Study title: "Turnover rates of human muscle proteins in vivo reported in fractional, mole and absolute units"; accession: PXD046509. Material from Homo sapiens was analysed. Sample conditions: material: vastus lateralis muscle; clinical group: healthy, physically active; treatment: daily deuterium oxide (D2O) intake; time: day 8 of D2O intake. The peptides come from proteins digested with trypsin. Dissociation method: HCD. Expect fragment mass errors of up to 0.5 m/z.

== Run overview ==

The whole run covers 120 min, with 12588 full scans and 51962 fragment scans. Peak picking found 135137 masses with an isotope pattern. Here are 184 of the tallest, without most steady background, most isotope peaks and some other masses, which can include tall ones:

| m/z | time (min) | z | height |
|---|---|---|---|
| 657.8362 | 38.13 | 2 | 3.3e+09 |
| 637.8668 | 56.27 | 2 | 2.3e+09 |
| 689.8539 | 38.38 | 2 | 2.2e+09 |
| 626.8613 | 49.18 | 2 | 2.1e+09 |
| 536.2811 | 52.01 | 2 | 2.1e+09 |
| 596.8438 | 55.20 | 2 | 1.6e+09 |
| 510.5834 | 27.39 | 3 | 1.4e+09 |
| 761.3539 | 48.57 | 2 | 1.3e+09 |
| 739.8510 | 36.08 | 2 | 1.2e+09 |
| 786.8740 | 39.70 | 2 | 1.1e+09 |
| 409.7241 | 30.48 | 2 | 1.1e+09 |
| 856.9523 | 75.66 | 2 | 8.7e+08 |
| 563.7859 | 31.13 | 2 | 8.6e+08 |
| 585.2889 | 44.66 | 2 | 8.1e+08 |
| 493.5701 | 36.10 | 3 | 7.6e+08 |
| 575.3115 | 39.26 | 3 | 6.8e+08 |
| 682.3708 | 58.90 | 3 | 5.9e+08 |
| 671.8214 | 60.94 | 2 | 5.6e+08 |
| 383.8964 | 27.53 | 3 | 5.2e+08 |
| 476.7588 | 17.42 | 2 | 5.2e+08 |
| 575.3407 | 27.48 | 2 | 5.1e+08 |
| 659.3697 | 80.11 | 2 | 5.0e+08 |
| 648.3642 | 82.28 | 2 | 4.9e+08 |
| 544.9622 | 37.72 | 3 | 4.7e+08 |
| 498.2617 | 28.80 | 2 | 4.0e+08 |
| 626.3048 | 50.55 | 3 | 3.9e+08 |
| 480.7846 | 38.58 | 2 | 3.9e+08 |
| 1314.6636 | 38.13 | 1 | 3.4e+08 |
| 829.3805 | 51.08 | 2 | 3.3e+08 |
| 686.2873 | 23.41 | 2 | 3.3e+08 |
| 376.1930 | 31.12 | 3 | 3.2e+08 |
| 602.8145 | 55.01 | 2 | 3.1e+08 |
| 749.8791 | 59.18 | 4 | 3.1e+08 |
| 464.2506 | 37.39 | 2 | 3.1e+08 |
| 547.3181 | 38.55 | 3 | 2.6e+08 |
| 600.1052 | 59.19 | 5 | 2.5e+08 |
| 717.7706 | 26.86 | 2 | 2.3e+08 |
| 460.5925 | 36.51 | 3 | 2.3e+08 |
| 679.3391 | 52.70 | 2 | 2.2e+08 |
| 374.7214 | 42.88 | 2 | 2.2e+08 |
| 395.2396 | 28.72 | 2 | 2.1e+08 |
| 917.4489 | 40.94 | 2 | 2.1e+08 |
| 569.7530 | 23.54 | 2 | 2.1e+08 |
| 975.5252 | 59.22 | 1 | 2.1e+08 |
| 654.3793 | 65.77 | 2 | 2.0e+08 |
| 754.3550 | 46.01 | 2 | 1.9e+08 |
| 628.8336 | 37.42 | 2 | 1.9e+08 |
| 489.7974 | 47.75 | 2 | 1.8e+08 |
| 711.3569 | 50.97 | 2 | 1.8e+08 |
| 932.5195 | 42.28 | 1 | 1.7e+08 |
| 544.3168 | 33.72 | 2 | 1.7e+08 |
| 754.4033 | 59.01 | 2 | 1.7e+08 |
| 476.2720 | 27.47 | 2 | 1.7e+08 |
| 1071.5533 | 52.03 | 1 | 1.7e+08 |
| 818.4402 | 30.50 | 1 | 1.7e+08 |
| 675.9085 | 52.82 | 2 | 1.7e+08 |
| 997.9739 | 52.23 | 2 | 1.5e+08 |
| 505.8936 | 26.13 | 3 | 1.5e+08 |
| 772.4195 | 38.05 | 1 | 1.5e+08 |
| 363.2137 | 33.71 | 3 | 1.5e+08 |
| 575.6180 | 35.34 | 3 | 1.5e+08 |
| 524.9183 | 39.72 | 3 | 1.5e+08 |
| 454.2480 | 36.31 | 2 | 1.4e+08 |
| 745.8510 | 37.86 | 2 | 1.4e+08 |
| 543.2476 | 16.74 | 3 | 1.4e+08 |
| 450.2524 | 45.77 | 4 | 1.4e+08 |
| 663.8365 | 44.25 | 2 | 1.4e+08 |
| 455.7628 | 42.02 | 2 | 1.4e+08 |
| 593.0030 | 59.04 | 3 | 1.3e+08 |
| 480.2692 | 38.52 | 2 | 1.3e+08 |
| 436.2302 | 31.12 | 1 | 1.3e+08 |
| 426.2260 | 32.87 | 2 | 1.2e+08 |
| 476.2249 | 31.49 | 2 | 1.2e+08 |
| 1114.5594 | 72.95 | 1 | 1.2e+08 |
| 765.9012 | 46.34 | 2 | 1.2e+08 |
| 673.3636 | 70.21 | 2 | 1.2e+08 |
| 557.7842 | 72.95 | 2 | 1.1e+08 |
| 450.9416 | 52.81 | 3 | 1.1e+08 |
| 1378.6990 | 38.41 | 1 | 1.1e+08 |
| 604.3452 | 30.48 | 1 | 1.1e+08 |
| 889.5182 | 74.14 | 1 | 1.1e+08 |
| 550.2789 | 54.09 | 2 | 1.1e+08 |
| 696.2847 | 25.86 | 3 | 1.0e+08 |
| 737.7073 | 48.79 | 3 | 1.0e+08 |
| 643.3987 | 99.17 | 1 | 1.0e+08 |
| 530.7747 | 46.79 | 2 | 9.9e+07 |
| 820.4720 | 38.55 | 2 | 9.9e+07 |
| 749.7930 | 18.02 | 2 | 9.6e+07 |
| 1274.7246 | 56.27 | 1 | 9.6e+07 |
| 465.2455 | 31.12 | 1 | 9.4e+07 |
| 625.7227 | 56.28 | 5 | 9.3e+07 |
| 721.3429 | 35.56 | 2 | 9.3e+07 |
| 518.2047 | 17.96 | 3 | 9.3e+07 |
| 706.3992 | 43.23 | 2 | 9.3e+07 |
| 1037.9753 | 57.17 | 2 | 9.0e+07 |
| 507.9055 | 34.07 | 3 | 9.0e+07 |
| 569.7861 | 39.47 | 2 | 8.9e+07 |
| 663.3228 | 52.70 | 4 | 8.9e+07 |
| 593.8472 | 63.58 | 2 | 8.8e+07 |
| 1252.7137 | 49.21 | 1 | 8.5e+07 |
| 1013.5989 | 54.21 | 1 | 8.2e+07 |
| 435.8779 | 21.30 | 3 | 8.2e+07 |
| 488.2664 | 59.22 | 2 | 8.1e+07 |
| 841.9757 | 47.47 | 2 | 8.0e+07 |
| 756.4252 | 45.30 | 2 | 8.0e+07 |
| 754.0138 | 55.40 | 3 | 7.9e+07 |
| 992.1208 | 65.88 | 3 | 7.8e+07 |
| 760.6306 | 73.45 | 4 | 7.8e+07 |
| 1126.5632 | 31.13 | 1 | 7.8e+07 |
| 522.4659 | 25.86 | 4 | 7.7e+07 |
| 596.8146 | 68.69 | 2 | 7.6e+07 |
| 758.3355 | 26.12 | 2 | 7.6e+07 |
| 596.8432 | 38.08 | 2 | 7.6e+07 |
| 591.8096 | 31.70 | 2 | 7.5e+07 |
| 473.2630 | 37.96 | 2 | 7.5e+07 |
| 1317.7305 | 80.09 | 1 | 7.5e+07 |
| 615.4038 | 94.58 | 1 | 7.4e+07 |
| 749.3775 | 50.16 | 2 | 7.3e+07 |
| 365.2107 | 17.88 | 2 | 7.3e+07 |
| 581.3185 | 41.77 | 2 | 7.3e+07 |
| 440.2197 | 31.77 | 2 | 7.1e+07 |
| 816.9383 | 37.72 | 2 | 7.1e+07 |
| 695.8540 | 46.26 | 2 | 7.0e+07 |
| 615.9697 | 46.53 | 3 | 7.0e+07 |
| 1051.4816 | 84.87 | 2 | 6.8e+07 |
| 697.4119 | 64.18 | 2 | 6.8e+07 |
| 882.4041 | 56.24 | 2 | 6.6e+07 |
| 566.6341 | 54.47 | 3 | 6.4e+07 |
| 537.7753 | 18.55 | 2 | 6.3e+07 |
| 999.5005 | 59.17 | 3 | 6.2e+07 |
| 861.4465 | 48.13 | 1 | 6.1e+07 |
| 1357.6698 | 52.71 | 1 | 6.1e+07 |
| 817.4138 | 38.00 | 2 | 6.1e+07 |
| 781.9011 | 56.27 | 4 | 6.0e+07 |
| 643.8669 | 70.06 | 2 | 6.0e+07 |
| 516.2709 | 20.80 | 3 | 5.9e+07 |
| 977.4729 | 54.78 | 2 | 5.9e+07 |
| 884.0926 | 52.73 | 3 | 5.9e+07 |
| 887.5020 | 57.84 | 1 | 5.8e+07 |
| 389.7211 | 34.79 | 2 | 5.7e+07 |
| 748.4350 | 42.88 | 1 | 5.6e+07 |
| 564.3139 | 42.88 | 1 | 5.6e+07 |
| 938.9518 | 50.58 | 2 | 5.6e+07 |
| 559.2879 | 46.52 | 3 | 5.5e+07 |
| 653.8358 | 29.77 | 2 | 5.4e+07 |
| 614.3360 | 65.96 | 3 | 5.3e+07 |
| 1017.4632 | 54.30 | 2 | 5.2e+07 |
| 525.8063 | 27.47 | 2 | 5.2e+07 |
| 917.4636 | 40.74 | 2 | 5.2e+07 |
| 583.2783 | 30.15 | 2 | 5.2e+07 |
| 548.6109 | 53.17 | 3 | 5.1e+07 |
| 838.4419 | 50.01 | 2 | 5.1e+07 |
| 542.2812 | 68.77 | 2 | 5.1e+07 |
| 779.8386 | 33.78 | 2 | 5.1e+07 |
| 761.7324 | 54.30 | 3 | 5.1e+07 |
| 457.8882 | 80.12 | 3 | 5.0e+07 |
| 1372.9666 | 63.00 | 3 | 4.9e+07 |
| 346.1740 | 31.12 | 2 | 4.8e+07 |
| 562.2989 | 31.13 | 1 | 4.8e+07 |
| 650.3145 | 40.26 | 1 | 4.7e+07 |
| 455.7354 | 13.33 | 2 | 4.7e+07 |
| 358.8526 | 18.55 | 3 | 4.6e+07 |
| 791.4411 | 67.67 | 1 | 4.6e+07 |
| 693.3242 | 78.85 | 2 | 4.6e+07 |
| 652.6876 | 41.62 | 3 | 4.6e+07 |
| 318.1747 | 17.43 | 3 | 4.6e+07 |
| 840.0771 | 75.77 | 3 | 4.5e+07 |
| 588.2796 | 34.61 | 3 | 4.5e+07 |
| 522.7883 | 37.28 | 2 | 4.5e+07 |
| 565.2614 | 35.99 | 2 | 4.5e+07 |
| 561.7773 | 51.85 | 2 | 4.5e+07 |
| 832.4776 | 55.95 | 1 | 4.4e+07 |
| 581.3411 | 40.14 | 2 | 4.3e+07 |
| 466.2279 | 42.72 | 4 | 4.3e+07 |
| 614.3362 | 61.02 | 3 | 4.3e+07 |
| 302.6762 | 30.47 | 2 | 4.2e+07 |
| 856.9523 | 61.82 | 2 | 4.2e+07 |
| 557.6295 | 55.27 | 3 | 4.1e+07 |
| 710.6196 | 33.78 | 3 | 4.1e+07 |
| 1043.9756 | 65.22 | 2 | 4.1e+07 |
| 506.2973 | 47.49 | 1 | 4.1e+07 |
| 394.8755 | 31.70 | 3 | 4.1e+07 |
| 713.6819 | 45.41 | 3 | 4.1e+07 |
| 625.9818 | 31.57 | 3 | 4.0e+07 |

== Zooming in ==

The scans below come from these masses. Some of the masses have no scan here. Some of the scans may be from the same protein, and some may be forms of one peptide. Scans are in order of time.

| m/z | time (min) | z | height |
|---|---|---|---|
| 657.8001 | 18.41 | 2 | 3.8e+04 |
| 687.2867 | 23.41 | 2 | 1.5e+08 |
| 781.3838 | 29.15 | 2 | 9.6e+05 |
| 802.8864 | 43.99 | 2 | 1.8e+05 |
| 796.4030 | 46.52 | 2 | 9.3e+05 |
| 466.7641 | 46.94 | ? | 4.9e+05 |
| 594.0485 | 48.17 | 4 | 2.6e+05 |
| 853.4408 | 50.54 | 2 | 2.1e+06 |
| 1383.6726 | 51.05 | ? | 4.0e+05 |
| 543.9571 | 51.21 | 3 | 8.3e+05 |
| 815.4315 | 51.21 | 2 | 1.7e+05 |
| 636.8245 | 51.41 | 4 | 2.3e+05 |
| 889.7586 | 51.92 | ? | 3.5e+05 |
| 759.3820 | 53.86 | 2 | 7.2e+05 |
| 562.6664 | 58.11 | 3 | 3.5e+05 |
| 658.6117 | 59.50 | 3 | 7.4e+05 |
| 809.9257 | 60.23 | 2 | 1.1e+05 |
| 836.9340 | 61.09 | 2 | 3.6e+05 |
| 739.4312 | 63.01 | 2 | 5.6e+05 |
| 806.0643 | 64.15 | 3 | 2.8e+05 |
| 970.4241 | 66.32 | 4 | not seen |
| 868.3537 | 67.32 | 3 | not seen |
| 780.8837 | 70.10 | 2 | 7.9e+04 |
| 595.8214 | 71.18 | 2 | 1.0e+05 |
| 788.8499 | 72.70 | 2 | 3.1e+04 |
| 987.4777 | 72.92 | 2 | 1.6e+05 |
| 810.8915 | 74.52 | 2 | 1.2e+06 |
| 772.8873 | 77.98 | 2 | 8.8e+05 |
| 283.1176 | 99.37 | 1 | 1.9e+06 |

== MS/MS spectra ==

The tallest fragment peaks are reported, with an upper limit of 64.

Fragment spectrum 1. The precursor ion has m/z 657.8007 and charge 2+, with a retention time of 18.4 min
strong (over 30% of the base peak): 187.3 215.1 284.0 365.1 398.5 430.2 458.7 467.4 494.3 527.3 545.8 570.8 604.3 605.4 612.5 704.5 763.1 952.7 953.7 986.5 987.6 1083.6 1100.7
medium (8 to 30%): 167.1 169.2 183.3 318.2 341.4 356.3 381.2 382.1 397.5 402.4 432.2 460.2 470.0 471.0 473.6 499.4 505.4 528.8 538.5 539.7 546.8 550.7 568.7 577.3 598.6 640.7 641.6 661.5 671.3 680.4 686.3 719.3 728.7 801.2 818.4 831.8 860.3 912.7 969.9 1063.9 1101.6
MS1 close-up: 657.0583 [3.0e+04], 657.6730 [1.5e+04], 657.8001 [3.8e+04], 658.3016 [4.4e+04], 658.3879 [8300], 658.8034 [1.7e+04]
Fragment assignments: a2 187.3; b2 215.1; y3 467.4; y9++ 550.7; y4 604.3; y5 719.3; y6 818.4; y8 986.5; y8 iso1 987.6; y9 1100.7; y9 iso1 1101.6
Shortlist:
- TINPAVDHC(+57.02)C(+57.02)K, more likely than not, 75%
Protein: Afamin (AFM, P43652), if the peptide is right

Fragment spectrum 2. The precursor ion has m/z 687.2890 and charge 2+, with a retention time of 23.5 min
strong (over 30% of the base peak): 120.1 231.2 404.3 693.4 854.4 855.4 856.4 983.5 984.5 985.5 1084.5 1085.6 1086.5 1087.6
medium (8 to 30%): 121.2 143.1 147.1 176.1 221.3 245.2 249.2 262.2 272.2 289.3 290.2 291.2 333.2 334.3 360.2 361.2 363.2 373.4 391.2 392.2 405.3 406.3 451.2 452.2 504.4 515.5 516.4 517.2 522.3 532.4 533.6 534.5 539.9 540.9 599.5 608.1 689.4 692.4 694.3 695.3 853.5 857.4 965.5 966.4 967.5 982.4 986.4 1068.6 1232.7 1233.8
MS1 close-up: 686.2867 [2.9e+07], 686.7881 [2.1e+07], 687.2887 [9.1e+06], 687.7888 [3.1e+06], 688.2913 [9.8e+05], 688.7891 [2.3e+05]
Fragment assignments: y1 147.1; a3 363.2; b3 or y3 391.2; y4 522.3; b6 689.4; y7 855.4; y8-H2O or b8-H2O 965.5; b8-NH3 or y8-NH3 966.4; y8 983.5
Shortlist:
- (+43.01)-M(+15.99)EAQLGYMDEK, less likely, 35%
Protein: Chromodomain-helicase-DNA-binding protein 5 (CHD5, Q8TDI0), if the peptide is right

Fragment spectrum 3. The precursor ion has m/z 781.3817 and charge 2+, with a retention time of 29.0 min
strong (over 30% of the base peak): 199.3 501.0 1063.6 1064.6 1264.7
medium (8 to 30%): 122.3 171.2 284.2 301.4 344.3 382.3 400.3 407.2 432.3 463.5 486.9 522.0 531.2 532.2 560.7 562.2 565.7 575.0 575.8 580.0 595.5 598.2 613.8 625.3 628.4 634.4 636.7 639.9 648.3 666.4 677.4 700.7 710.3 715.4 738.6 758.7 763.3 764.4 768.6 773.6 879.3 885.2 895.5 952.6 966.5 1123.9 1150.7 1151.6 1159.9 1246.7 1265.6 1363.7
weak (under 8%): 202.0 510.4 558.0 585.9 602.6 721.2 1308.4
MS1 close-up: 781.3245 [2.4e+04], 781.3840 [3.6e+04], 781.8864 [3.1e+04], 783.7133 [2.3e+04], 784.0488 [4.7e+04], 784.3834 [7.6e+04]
Fragment assignments: a2 171.2; b2 199.3; y3 432.3; y10++ 575.8; y4 595.5; y5 710.3; y7 895.5; y8 966.5; y9 1063.6; y9 iso1 1064.6; y10 1150.7; y10 iso1 1151.6; y11-H2O 1246.7; y11 1264.7; y11 iso1 1265.6; y12 1363.7
Shortlist:
- VVVNSPANADYQER, almost certain, 99%
Protein: Isoform 2 of LIM domain-binding protein 3 (LDB3, O75112-2)

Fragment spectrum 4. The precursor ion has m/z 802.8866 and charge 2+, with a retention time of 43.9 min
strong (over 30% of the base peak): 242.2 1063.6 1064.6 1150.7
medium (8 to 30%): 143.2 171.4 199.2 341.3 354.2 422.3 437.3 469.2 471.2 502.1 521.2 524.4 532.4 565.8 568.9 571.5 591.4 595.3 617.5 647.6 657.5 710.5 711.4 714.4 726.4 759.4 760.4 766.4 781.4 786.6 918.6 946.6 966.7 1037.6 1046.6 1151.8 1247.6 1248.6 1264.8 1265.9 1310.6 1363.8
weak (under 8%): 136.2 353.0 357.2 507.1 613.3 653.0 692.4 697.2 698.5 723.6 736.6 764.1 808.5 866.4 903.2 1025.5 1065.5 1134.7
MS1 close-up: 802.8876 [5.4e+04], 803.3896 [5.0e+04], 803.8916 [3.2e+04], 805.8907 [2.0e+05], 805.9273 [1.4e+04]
Relative to scan 3, this peptide measures about 43.01 Da heavier. Recurring here: scan 3's y4, y8, y9, y10, y11 and y12. Moved by the same mass: scan 3's b2 to 242.2.
Fragment assignments: imm. Y 136.2; b1 143.2; b2 242.2; b3 341.3; b4-H2O 437.3; b5-H2O 524.4; y9++ 532.4; y4 595.3; y5 or b7 710.5; y6 781.4; y8 966.7; y9-NH3 1046.6; y9 1063.6; y9 iso1 1064.6; y10 1150.7; y10 iso1 1151.8; y11-NH3 1247.6; y11 1264.8; y11 iso1 1265.9; y12 1363.8
Shortlist:
- (+43.01)-VVVNSPANADYQER, highly likely, 85%
Protein: Isoform 2 of LIM domain-binding protein 3 (LDB3, O75112-2)

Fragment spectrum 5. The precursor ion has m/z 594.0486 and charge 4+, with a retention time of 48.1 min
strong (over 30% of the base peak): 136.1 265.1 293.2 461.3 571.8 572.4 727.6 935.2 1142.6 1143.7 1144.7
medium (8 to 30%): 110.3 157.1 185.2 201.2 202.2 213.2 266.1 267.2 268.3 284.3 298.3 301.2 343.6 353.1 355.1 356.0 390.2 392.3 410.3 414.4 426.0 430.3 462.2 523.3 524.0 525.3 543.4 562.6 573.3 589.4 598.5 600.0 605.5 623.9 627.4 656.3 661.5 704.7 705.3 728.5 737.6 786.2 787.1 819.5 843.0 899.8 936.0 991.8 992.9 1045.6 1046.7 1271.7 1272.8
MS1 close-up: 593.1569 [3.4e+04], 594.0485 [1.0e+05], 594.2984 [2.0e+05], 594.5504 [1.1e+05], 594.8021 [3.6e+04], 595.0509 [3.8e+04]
Fragment assignments: imm. H 110.3; imm. Y 136.1; a2 265.1; b2 293.2; y3 390.2; b3 392.3; y7++ 410.3; y4 461.3; y4 iso1 462.2; y10++ 571.8; y5 589.4; y16+++ 623.9; a6 or y17+++ 661.5; y19+++ 737.6; y7 819.5; y14++ 843.0; y15++ 899.8; y16++ 935.2; y17++ 991.8; y9 1045.6; y9 iso1 1046.7; y10 1142.6; y10 iso1 1143.7; y11 1271.7; y11 iso1 1272.8
Shortlist:
- YEVLALLYHEPPEDDKASQR, almost certain, 99%
Protein: Calsequestrin-1 (CASQ1, P31415)

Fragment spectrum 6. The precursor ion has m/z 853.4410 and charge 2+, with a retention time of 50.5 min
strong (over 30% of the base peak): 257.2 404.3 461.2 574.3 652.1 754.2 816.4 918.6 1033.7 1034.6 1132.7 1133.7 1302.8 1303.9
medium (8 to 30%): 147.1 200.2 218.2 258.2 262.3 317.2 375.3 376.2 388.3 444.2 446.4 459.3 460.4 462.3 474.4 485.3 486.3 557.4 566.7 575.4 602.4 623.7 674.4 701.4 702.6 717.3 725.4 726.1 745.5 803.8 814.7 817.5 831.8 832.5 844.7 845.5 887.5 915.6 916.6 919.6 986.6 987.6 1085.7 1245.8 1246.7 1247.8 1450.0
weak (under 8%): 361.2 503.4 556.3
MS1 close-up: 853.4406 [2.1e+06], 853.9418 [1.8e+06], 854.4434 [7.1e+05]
Fragment assignments: y1 147.1; b2 200.2; y2 218.2; b3 257.2; y3 317.2; a4 376.2; y4 388.3; b4 404.3; y5 459.3; y5 iso1 460.4; b5 461.2; b5 iso1 462.3; b6-H2O 556.3; y6-NH3 557.4; b6 or y6 574.3; y12++ 623.7; y13++ 652.1; y7 702.6; y14++ 725.4; y15++ 754.2; y16++ 803.8; parent-H2O++ 844.7; y9 918.6; y9 iso1 919.6; b10-H2O 986.6; b10-H2O iso1 987.6; y10 1033.7; y10 iso1 1034.6; y11 1132.7; y11 iso1 1133.7; y12 1245.8; y12 iso1 1246.7; b12 1247.8; y13 1302.8; y13 iso1 1303.9; y14 1450.0
Shortlist:
- (+43.01)-GVGFGLVDSEKDAAVAK, highly likely, 90%
Protein: Calsequestrin-1 (CASQ1, P31415)

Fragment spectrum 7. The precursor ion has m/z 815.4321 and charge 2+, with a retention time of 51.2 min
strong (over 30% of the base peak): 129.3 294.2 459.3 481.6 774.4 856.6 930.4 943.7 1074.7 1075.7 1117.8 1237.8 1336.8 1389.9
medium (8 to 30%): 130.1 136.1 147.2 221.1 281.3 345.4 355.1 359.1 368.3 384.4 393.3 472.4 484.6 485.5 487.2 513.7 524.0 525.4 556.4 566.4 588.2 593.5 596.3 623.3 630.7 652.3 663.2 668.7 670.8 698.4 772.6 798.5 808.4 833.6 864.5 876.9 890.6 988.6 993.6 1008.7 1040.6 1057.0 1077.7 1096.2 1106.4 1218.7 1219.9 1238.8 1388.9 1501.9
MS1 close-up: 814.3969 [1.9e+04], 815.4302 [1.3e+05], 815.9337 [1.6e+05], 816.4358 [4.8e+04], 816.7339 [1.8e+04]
Fragment assignments: y1-H2O 129.3; imm. Y 136.1; y1 147.2; b3-H2O 281.3; y2 294.2; a4 384.4; y3 393.3; b5 513.7; y4 556.4; y6 774.4; b8 856.6; b9 943.7; y8 988.6; b10 1074.7; b10 iso1 1075.7; y9 1117.8; y10 1218.7; y10 iso1 1219.9; b11 1237.8; b11 iso1 1238.8; b12 1336.8; y12 1388.9; y12 iso1 1389.9; y13 1501.9
Shortlist:
- KLGLTEVDSMYVFK, almost certain, 99%
Protein: Calsequestrin-1 (CASQ1, P31415)

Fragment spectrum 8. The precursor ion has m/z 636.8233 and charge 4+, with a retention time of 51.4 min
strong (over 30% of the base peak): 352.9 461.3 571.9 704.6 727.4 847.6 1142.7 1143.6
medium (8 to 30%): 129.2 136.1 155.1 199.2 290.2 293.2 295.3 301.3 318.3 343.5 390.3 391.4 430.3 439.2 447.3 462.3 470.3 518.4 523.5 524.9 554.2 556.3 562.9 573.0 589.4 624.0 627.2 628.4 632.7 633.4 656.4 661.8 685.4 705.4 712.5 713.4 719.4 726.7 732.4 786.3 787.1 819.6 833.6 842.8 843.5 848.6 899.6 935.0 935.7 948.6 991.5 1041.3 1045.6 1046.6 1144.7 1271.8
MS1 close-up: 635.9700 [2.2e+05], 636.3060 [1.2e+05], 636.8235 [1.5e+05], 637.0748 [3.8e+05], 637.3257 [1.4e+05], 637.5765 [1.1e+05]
Relative to scan 5, this peptide measures about 171.10 Da heavier. Recurring here: scan 5's y7, y9, y10, y10++, y15++, y16++, y16+++ and y17++.
Fragment assignments: imm. Y 136.1; y5++ 295.3; y6++ 352.9; y3 390.3; b3-NH3 447.3; y4 461.3; y9++ 523.5; y13+++ 524.9; y10++ 571.9; y5 589.4; y16+++ 624.0; parent-H2O++++ 632.7; y6 or y12++ 704.6; a6 or b18+++ 719.4; y7 819.6; y15++ 899.6; y16++ 935.0; y8 948.6; y17++ 991.5; y18++ 1041.3; y9 1045.6; y10 1142.7; y10 iso1 1143.6
Shortlist:
- (+43.01)-KYEVLALLYHEPPEDDKASQR, about even, 60%
Protein: Calsequestrin-1 (CASQ1, P31415), if the peptide is right

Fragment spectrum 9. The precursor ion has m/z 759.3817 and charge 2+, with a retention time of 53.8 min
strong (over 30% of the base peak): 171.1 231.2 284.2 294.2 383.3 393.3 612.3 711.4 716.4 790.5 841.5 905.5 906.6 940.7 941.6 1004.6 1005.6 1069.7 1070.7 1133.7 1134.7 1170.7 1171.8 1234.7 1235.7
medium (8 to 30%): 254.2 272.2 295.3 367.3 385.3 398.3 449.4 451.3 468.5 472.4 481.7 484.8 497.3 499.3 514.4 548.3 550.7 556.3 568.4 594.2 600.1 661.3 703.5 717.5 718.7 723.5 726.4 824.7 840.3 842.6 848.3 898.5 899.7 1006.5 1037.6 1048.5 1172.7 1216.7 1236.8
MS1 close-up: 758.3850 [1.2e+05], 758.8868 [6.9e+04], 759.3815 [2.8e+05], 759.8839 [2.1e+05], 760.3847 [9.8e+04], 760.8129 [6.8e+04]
Against scan 7, the neutral mass is about 112.10 Da lighter. Shared peaks include scan 7's y2, y3 and y4.
Fragment assignments: b2 171.1; b3 284.2; y2 294.2; b4-H2O 367.3; b4 385.3; y3 393.3; b5 514.4; y4 556.3; y5 703.5; y6 790.5; y7 905.5; y7 iso1 906.6; y8 1004.6; y8 iso1 1005.6; y9 1133.7; y9 iso1 1134.7; y10 1234.7
Shortlist:
- LGLTEVDSM(+15.99)YVFK, almost certain, 99%
Protein: Calsequestrin-1 (CASQ1, P31415)

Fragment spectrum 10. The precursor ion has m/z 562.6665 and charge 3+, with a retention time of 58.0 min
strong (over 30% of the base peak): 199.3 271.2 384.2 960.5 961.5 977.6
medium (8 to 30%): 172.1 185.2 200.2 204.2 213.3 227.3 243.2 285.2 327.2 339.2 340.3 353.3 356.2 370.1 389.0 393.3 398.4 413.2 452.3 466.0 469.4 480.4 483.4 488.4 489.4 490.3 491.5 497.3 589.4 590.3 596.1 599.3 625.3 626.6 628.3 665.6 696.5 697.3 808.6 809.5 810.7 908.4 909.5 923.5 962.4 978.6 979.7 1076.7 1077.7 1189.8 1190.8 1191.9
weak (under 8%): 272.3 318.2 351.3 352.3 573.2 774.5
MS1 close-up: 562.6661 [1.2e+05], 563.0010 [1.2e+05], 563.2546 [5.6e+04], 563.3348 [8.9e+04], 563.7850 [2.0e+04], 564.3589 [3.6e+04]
Fragment assignments: b3 398.4; b5-H2O 590.3; b10++ or y10++ 596.1; y6 696.5
Shortlist:
- RIKPIVWPSLPDHK, more likely than not, 80%
Protein: Interleukin-7 receptor subunit alpha (IL7R, P16871), if the peptide is right

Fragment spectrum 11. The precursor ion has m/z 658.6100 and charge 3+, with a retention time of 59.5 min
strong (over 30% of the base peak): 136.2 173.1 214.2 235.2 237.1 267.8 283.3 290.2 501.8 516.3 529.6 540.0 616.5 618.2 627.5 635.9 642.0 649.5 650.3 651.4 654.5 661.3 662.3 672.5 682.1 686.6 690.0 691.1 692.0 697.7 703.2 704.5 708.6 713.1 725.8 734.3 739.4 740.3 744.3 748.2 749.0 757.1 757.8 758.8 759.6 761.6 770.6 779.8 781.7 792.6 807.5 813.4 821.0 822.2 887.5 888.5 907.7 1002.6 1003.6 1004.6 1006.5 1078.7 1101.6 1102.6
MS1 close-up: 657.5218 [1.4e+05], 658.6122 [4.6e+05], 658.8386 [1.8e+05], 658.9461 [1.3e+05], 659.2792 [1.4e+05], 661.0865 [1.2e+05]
Fragment assignments: -
Shortlist: unassigned

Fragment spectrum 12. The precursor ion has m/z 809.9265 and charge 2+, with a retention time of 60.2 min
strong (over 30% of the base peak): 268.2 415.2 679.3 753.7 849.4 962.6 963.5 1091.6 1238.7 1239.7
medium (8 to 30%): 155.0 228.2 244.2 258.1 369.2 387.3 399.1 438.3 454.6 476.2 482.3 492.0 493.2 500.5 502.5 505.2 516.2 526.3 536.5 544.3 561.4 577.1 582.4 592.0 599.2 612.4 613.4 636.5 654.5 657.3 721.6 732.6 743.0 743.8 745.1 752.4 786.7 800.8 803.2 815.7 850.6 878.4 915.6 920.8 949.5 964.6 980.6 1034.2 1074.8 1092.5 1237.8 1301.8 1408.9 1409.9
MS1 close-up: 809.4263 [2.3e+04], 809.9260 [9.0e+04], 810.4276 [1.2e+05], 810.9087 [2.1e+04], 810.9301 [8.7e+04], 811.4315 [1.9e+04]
Fragment assignments: b3 268.2; y4 505.2; b6 657.3; y6 679.3; b7-H2O 752.4; y14++ 753.7; parent-H2O++ 800.8; y8 849.4; y8 iso1 850.6; y9 962.6; y9 iso1 963.5; y10 1091.6; y10 iso1 1092.5; y11 1238.7; y11 iso1 1239.7; y13 1408.9; y13 iso1 1409.9
Shortlist:
- IPGIFELGISSQSDR, almost certain, 99%
Protein: Complement component C8 beta chain (C8B, P07358)

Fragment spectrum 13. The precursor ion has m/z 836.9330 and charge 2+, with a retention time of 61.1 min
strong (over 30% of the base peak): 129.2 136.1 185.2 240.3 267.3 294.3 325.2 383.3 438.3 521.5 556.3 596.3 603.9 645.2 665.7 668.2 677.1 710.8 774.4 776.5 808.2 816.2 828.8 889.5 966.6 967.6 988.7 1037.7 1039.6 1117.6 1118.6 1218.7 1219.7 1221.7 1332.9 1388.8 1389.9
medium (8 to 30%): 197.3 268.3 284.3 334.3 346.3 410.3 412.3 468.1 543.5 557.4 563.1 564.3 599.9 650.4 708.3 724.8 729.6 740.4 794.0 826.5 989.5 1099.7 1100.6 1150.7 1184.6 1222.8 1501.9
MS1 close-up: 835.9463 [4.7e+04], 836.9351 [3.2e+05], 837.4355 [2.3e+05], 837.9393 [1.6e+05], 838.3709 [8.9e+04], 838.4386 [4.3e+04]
Compared with scan 7, the neutral mass is about 43.00 Da heavier. Shared peaks include that scan's y2, y4, y6, y8, y9, y10, y12 and y13.
Fragment assignments: y1-H2O 129.2; imm. Y 136.1; b2-H2O 267.3; y2 294.3; y4 556.3; y6 774.4; y7 889.5; y8 988.7; y8 iso1 989.5; b10-H2O 1099.7; y9 1117.6; y9 iso1 1118.6; y10 1218.7; y10 iso1 1219.7; y12 1388.8; y13 1501.9
Shortlist:
- (+43.01)-KLGLTEVDSMYVFK, highly likely, 85%
Protein: Calsequestrin-1 (CASQ1, P31415)

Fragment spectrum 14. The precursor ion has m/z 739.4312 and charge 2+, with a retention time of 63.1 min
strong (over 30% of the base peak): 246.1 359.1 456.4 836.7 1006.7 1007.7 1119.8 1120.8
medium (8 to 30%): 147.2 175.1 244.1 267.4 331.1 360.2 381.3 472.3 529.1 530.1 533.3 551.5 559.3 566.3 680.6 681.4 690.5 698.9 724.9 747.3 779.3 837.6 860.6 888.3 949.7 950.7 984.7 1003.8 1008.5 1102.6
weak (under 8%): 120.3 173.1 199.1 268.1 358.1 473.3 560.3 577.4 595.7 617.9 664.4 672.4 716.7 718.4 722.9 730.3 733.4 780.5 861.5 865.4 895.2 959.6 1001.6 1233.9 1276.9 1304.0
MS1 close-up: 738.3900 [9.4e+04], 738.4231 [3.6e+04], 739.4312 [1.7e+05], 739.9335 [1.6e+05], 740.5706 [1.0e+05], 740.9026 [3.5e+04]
Fragment assignments: y1 175.1; y2 246.1; b3 358.1; y3 359.1; y3 iso1 360.2; y4 472.3; y4 iso1 473.3; y10-NH3 1102.6; y10 1119.8; y10 iso1 1120.8
Shortlist:
- NDKDKPLPPLLAR at M+1, more likely than not, 65%
- SDRDKPLPPLLAR, less likely, 5%
The evidence is split between these peptides.

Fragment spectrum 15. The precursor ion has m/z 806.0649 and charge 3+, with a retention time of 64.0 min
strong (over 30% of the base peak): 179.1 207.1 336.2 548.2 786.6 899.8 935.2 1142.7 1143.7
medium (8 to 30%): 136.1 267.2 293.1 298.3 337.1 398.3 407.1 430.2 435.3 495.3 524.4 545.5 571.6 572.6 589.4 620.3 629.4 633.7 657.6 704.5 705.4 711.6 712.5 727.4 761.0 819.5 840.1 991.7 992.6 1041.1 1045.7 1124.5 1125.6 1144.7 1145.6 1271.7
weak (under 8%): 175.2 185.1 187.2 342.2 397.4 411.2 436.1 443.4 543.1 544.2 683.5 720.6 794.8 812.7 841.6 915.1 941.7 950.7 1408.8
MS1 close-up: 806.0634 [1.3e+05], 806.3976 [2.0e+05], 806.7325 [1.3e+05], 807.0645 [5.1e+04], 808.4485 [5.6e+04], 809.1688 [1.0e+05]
Compared with scan 5, this peptide measures about 43.01 Da heavier. Recurring here: scan 5's y5, y7, y10, y11, y15++, y16++ and y17++. Shifted by that mass: that scan's b2 to 336.2, b3 to 435.3.
Fragment assignments: imm. Y 136.1; y1 175.2; a1 179.1; b1 207.1; b2 336.2; b3 435.3; b3 iso1 436.1; y4-H2O 443.4; b4 548.2; y5 589.4; y6 704.5; y13++ 786.6; y7 819.5; y15++ 899.8; y16++ 935.2; y17++ 991.7; y18++ 1041.1; y10-NH3 1125.6; y10 1142.7; y10 iso1 1143.7; y11 1271.7; y12 1408.8
Shortlist:
- (+43.01)-YEVLALLYHEPPEDDKASQR, highly likely, 90%
Protein: Calsequestrin-1 (CASQ1, P31415)

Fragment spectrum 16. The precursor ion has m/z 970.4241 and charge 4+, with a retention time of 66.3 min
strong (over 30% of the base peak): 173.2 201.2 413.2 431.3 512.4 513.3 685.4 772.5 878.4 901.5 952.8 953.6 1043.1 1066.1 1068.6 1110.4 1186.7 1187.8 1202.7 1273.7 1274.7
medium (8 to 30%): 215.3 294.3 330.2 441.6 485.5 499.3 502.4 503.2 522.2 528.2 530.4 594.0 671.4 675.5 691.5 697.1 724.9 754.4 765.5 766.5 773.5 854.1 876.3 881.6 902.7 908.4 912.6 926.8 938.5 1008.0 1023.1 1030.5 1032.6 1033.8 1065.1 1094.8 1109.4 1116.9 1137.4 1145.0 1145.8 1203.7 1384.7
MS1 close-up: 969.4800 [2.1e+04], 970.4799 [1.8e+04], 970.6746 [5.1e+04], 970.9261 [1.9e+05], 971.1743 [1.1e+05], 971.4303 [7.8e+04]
Fragment assignments: -
Shortlist: unknown

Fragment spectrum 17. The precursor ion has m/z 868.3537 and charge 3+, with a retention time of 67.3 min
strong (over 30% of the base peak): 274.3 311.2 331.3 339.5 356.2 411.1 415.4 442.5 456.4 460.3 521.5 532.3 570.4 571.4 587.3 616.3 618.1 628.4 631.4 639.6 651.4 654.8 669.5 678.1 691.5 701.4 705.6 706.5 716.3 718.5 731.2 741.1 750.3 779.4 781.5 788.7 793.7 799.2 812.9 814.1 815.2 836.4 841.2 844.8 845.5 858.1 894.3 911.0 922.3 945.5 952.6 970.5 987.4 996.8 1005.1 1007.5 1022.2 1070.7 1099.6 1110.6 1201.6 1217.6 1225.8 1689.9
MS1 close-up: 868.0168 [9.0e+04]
Fragment assignments: -
Shortlist: not identified

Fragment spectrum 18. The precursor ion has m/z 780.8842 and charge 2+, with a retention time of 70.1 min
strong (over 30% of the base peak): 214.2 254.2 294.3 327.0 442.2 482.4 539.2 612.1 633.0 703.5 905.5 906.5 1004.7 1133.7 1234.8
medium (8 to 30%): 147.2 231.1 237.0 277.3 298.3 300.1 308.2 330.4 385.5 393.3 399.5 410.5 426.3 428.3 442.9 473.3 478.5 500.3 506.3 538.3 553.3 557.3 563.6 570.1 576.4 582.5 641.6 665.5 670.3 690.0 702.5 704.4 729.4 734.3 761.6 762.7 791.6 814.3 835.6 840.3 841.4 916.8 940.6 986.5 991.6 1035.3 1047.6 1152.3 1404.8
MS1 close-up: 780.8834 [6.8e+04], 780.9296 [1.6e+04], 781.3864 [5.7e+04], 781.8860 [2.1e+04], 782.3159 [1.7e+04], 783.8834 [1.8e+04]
Compared with scan 9, the neutral mass is about 43.00 Da heavier. Recurring here: that scan's y2, y3, y5, y7, y8, y9 and y10. Moved by the same mass: that scan's b2 to 214.2, b4 to 428.3, b5 to 557.3.
Fragment assignments: y1 147.2; b2 214.2; y2-NH3 277.3; y2 294.3; y3 393.3; b4-H2O 410.5; b4 428.3; y4-H2O 538.3; b5 557.3; y5 703.5; y5 iso1 704.4; y7 905.5; y7 iso1 906.5; y8 1004.7; y9 1133.7; y10 1234.8; y12 1404.8
Shortlist:
- (+43.01)-LGLTEVDSM(+15.99)YVFK, highly likely, 85%
Protein: Calsequestrin-1 (CASQ1, P31415)

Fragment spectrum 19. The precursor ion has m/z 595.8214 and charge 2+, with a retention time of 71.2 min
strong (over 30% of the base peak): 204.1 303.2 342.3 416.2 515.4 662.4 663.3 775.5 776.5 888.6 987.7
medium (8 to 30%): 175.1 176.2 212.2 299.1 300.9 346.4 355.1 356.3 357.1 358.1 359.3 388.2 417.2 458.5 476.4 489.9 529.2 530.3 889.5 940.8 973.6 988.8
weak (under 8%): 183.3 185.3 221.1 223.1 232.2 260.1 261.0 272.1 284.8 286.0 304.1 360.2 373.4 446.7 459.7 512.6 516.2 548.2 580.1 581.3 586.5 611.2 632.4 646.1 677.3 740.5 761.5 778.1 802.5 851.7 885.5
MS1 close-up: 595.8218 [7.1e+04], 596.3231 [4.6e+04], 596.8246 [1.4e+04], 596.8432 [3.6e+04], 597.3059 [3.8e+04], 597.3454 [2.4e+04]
Fragment assignments: y1 175.1; a1 176.2; b1 204.1; b2 303.2; y3 359.3; y3 iso1 360.2; a3 or y7++ 388.2; b3 416.2; y5 515.4; y5 iso1 516.2; b4 529.2; y6 662.4; y6 iso1 663.3; y7 775.5; y7 iso1 776.5; y8 888.6; y8 iso1 889.5; y9 987.7; y9 iso1 988.8
Shortlist:
- (+43.01)-C(+57.02)VLIFGVPSR, highly likely, 85%
Protein: Delta-aminolevulinic acid dehydratase (ALAD, P13716)

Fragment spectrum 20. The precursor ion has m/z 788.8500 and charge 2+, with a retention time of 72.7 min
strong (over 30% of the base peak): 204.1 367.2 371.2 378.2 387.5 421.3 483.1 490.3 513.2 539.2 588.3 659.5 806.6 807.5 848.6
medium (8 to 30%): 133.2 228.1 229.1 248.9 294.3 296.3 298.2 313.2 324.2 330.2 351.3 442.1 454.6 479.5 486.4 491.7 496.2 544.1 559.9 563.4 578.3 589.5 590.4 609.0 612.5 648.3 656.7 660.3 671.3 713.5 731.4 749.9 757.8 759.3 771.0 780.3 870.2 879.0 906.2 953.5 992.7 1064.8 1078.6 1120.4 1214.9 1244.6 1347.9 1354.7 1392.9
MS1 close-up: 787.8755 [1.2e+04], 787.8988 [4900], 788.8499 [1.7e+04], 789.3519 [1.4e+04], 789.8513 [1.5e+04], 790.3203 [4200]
Fragment assignments: b1 204.1; y6++ 330.2; b2 367.2; y3 378.2; b3 496.2; y5 588.3; y5 iso1 589.5; y6 659.5; y6 iso1 660.3; y7 806.6; y8 953.5
Shortlist:
- (+43.01)-C(+57.02)YEQFFAPLC(+57.02)AK, highly likely, 90%
Protein: Isoform 2 of LIM domain-binding protein 3 (LDB3, O75112-2) (or a close relative)

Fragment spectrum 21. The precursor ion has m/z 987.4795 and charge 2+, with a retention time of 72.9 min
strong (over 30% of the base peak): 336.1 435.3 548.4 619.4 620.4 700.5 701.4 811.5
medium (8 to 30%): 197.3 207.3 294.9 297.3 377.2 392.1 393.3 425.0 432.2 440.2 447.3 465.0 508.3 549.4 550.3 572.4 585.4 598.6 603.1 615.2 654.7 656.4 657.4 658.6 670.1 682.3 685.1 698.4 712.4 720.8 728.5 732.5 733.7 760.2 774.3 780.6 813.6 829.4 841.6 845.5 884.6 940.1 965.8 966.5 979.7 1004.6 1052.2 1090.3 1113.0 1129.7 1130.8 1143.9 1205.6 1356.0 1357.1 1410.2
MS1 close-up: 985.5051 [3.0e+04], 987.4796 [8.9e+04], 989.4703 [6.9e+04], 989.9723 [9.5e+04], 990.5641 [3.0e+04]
Relative to scan 15, the neutral mass is about 442.23 Da lighter. The peaks in common include that scan's b1, b2, b3 and b4. Shifted by that mass: that scan's y7 to 377.2 (y3 here), y10 to 700.5 (y6 here), y11 to 829.4 (y7 here), y12 to 966.5 (y8 here).
Fragment assignments: b1 207.3; b2 336.1; y3 377.2; b3 435.3; b4 548.4; b4 iso1 549.4; b5 619.4; y6-H2O 682.3; y6 700.5; y6 iso1 701.4; b6 732.5; y7 829.4; b7 845.5; y15++ 884.6; y8 966.5
Shortlist:
- (+43.01)-YEVLALLYHEPPEDDK, highly likely, 90%
Protein: Calsequestrin-1 (CASQ1, P31415)

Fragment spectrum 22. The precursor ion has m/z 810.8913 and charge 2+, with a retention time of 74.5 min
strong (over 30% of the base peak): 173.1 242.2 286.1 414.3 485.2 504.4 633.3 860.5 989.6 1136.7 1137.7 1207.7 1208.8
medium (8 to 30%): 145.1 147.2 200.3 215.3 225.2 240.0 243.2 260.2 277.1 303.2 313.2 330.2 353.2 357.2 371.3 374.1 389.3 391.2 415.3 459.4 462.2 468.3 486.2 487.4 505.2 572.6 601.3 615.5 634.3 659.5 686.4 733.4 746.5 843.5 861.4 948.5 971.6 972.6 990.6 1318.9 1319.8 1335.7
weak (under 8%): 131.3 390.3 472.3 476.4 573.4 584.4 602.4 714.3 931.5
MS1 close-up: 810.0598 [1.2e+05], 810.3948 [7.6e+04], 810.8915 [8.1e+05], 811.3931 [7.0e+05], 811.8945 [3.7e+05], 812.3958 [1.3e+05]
Fragment assignments: a1 145.1; y1 147.2; b1 173.1; y2-H2O 242.2; y2 260.2; b2 286.1; y3-H2O 371.3; y3 389.3; b3 414.3; b3 iso1 415.3; b4-NH3 468.3; b4 485.2; b4 iso1 486.2; y4-NH3 487.4; y4 504.4; y4 iso1 505.2; y5-H2O or b5-NH3 615.5; y5 633.3; y5 iso1 634.3; y11-H2O++ 659.5; y6 746.5; y7-NH3 843.5; y7 860.5; y7 iso1 861.4; b8-NH3 or y8-H2O 971.6; y8 989.6; y8 iso1 990.6; y9 1136.7; y9 iso1 1137.7; y10 1207.7; y10 iso1 1208.8; y11 1335.7
Shortlist:
- (+43.01)-ELQAFENIEDEIK, highly likely, 90%
Protein: Calsequestrin-1 (CASQ1, P31415)

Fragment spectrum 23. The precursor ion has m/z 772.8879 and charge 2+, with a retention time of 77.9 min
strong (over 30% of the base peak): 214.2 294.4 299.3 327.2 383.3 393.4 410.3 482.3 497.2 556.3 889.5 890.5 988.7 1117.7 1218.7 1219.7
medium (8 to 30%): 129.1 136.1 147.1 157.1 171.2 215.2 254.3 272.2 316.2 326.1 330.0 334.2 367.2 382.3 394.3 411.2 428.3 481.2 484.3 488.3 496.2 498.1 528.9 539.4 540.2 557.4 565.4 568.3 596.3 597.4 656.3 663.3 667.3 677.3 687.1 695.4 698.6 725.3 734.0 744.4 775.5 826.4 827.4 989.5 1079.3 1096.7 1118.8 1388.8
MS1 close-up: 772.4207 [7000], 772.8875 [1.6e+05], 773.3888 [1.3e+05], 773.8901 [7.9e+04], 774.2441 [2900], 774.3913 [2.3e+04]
Against scan 18, the neutral mass is about 15.99 Da lighter. Shared peaks include that scan's b2, b4, y1, y2 and y3. Shifted by that mass: that scan's y7 to 889.5, y8 to 988.7, y9 to 1117.7, y10 to 1218.7, y12 to 1388.8.
Fragment assignments: a1 or y1-H2O 129.1; imm. Y 136.1; y1 147.1; b1 157.1; b2 214.2; y2 294.4; a3 299.3; b3 327.2; y3 393.4; y3 iso1 394.3; b4-H2O 410.3; b4 428.3; b5-H2O or y4-NH3 539.4; y4 556.3; b6 656.3; y7 889.5; y7 iso1 890.5; y8 988.7; y9 1117.7; y9 iso1 1118.8; y10 1218.7; y10 iso1 1219.7; y12 1388.8
Shortlist:
- (+43.01)-LGLTEVDSMYVFK, highly likely, 90%
Protein: Calsequestrin-1 (CASQ1, P31415)

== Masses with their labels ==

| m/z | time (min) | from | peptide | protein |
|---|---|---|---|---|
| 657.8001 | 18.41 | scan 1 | TINPAVDHC(+57.02)C(+57.02)K (uncertain) | AFM, if the peptide is right |
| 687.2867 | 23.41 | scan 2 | (+43.01)-M(+15.99)EAQLGYMDEK (only a guess) | CHD5, if the peptide is right |
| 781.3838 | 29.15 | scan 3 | VVVNSPANADYQER | LDB3 |
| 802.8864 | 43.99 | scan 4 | (+43.01)-VVVNSPANADYQER | LDB3 |
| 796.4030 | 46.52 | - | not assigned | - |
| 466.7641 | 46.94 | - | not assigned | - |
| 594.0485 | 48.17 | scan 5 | YEVLALLYHEPPEDDKASQR | CASQ1 |
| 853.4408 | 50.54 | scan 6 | (+43.01)-GVGFGLVDSEKDAAVAK | CASQ1 |
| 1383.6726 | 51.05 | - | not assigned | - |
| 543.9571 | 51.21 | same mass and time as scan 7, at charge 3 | KLGLTEVDSMYVFK | CASQ1 |
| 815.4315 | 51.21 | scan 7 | KLGLTEVDSMYVFK | CASQ1 |
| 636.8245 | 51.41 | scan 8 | (+43.01)-KYEVLALLYHEPPEDDKASQR (uncertain) | CASQ1, if the peptide is right |
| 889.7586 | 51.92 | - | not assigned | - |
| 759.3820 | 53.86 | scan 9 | LGLTEVDSM(+15.99)YVFK | CASQ1 |
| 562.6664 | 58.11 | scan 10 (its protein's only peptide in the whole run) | RIKPIVWPSLPDHK (uncertain) | IL7R, if the peptide is right (rests on one peptide) |
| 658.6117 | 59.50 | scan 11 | not assigned | - |
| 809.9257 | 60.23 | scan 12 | IPGIFELGISSQSDR | C8B |
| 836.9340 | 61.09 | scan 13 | (+43.01)-KLGLTEVDSMYVFK | CASQ1 |
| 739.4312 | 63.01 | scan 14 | NDKDKPLPPLLAR at M+1 (uncertain) | - |
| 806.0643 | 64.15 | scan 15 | (+43.01)-YEVLALLYHEPPEDDKASQR | CASQ1 |
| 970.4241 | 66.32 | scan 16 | not assigned | - |
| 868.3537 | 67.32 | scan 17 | not assigned | - |
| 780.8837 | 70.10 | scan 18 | (+43.01)-LGLTEVDSM(+15.99)YVFK | CASQ1 |
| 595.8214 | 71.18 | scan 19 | (+43.01)-C(+57.02)VLIFGVPSR | ALAD |
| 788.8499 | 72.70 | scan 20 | (+43.01)-C(+57.02)YEQFFAPLC(+57.02)AK | LDB3 (or a close relative) |
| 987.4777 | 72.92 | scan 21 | (+43.01)-YEVLALLYHEPPEDDK | CASQ1 |
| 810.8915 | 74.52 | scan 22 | (+43.01)-ELQAFENIEDEIK | CASQ1 |
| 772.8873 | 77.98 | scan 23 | (+43.01)-LGLTEVDSMYVFK | CASQ1 |
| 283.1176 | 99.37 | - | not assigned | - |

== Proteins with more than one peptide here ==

- Scans 3, 4 and 20: 2 peptides of Isoform 2 of LIM domain-binding protein 3 (LDB3, O75112-2). These scans cover residues 108-121 and 491-502 of its 617 residues. 1 of the peptides could also come from a close relative.
- Scans 5, 6, 7, 9, 13, 15, 18, 21, 22 and 23: 6 peptides of Calsequestrin-1 (CASQ1, P31415). These scans cover residues 64-83, 103-133 and 169-181 of its 396 residues. Scan 8 may belong here too.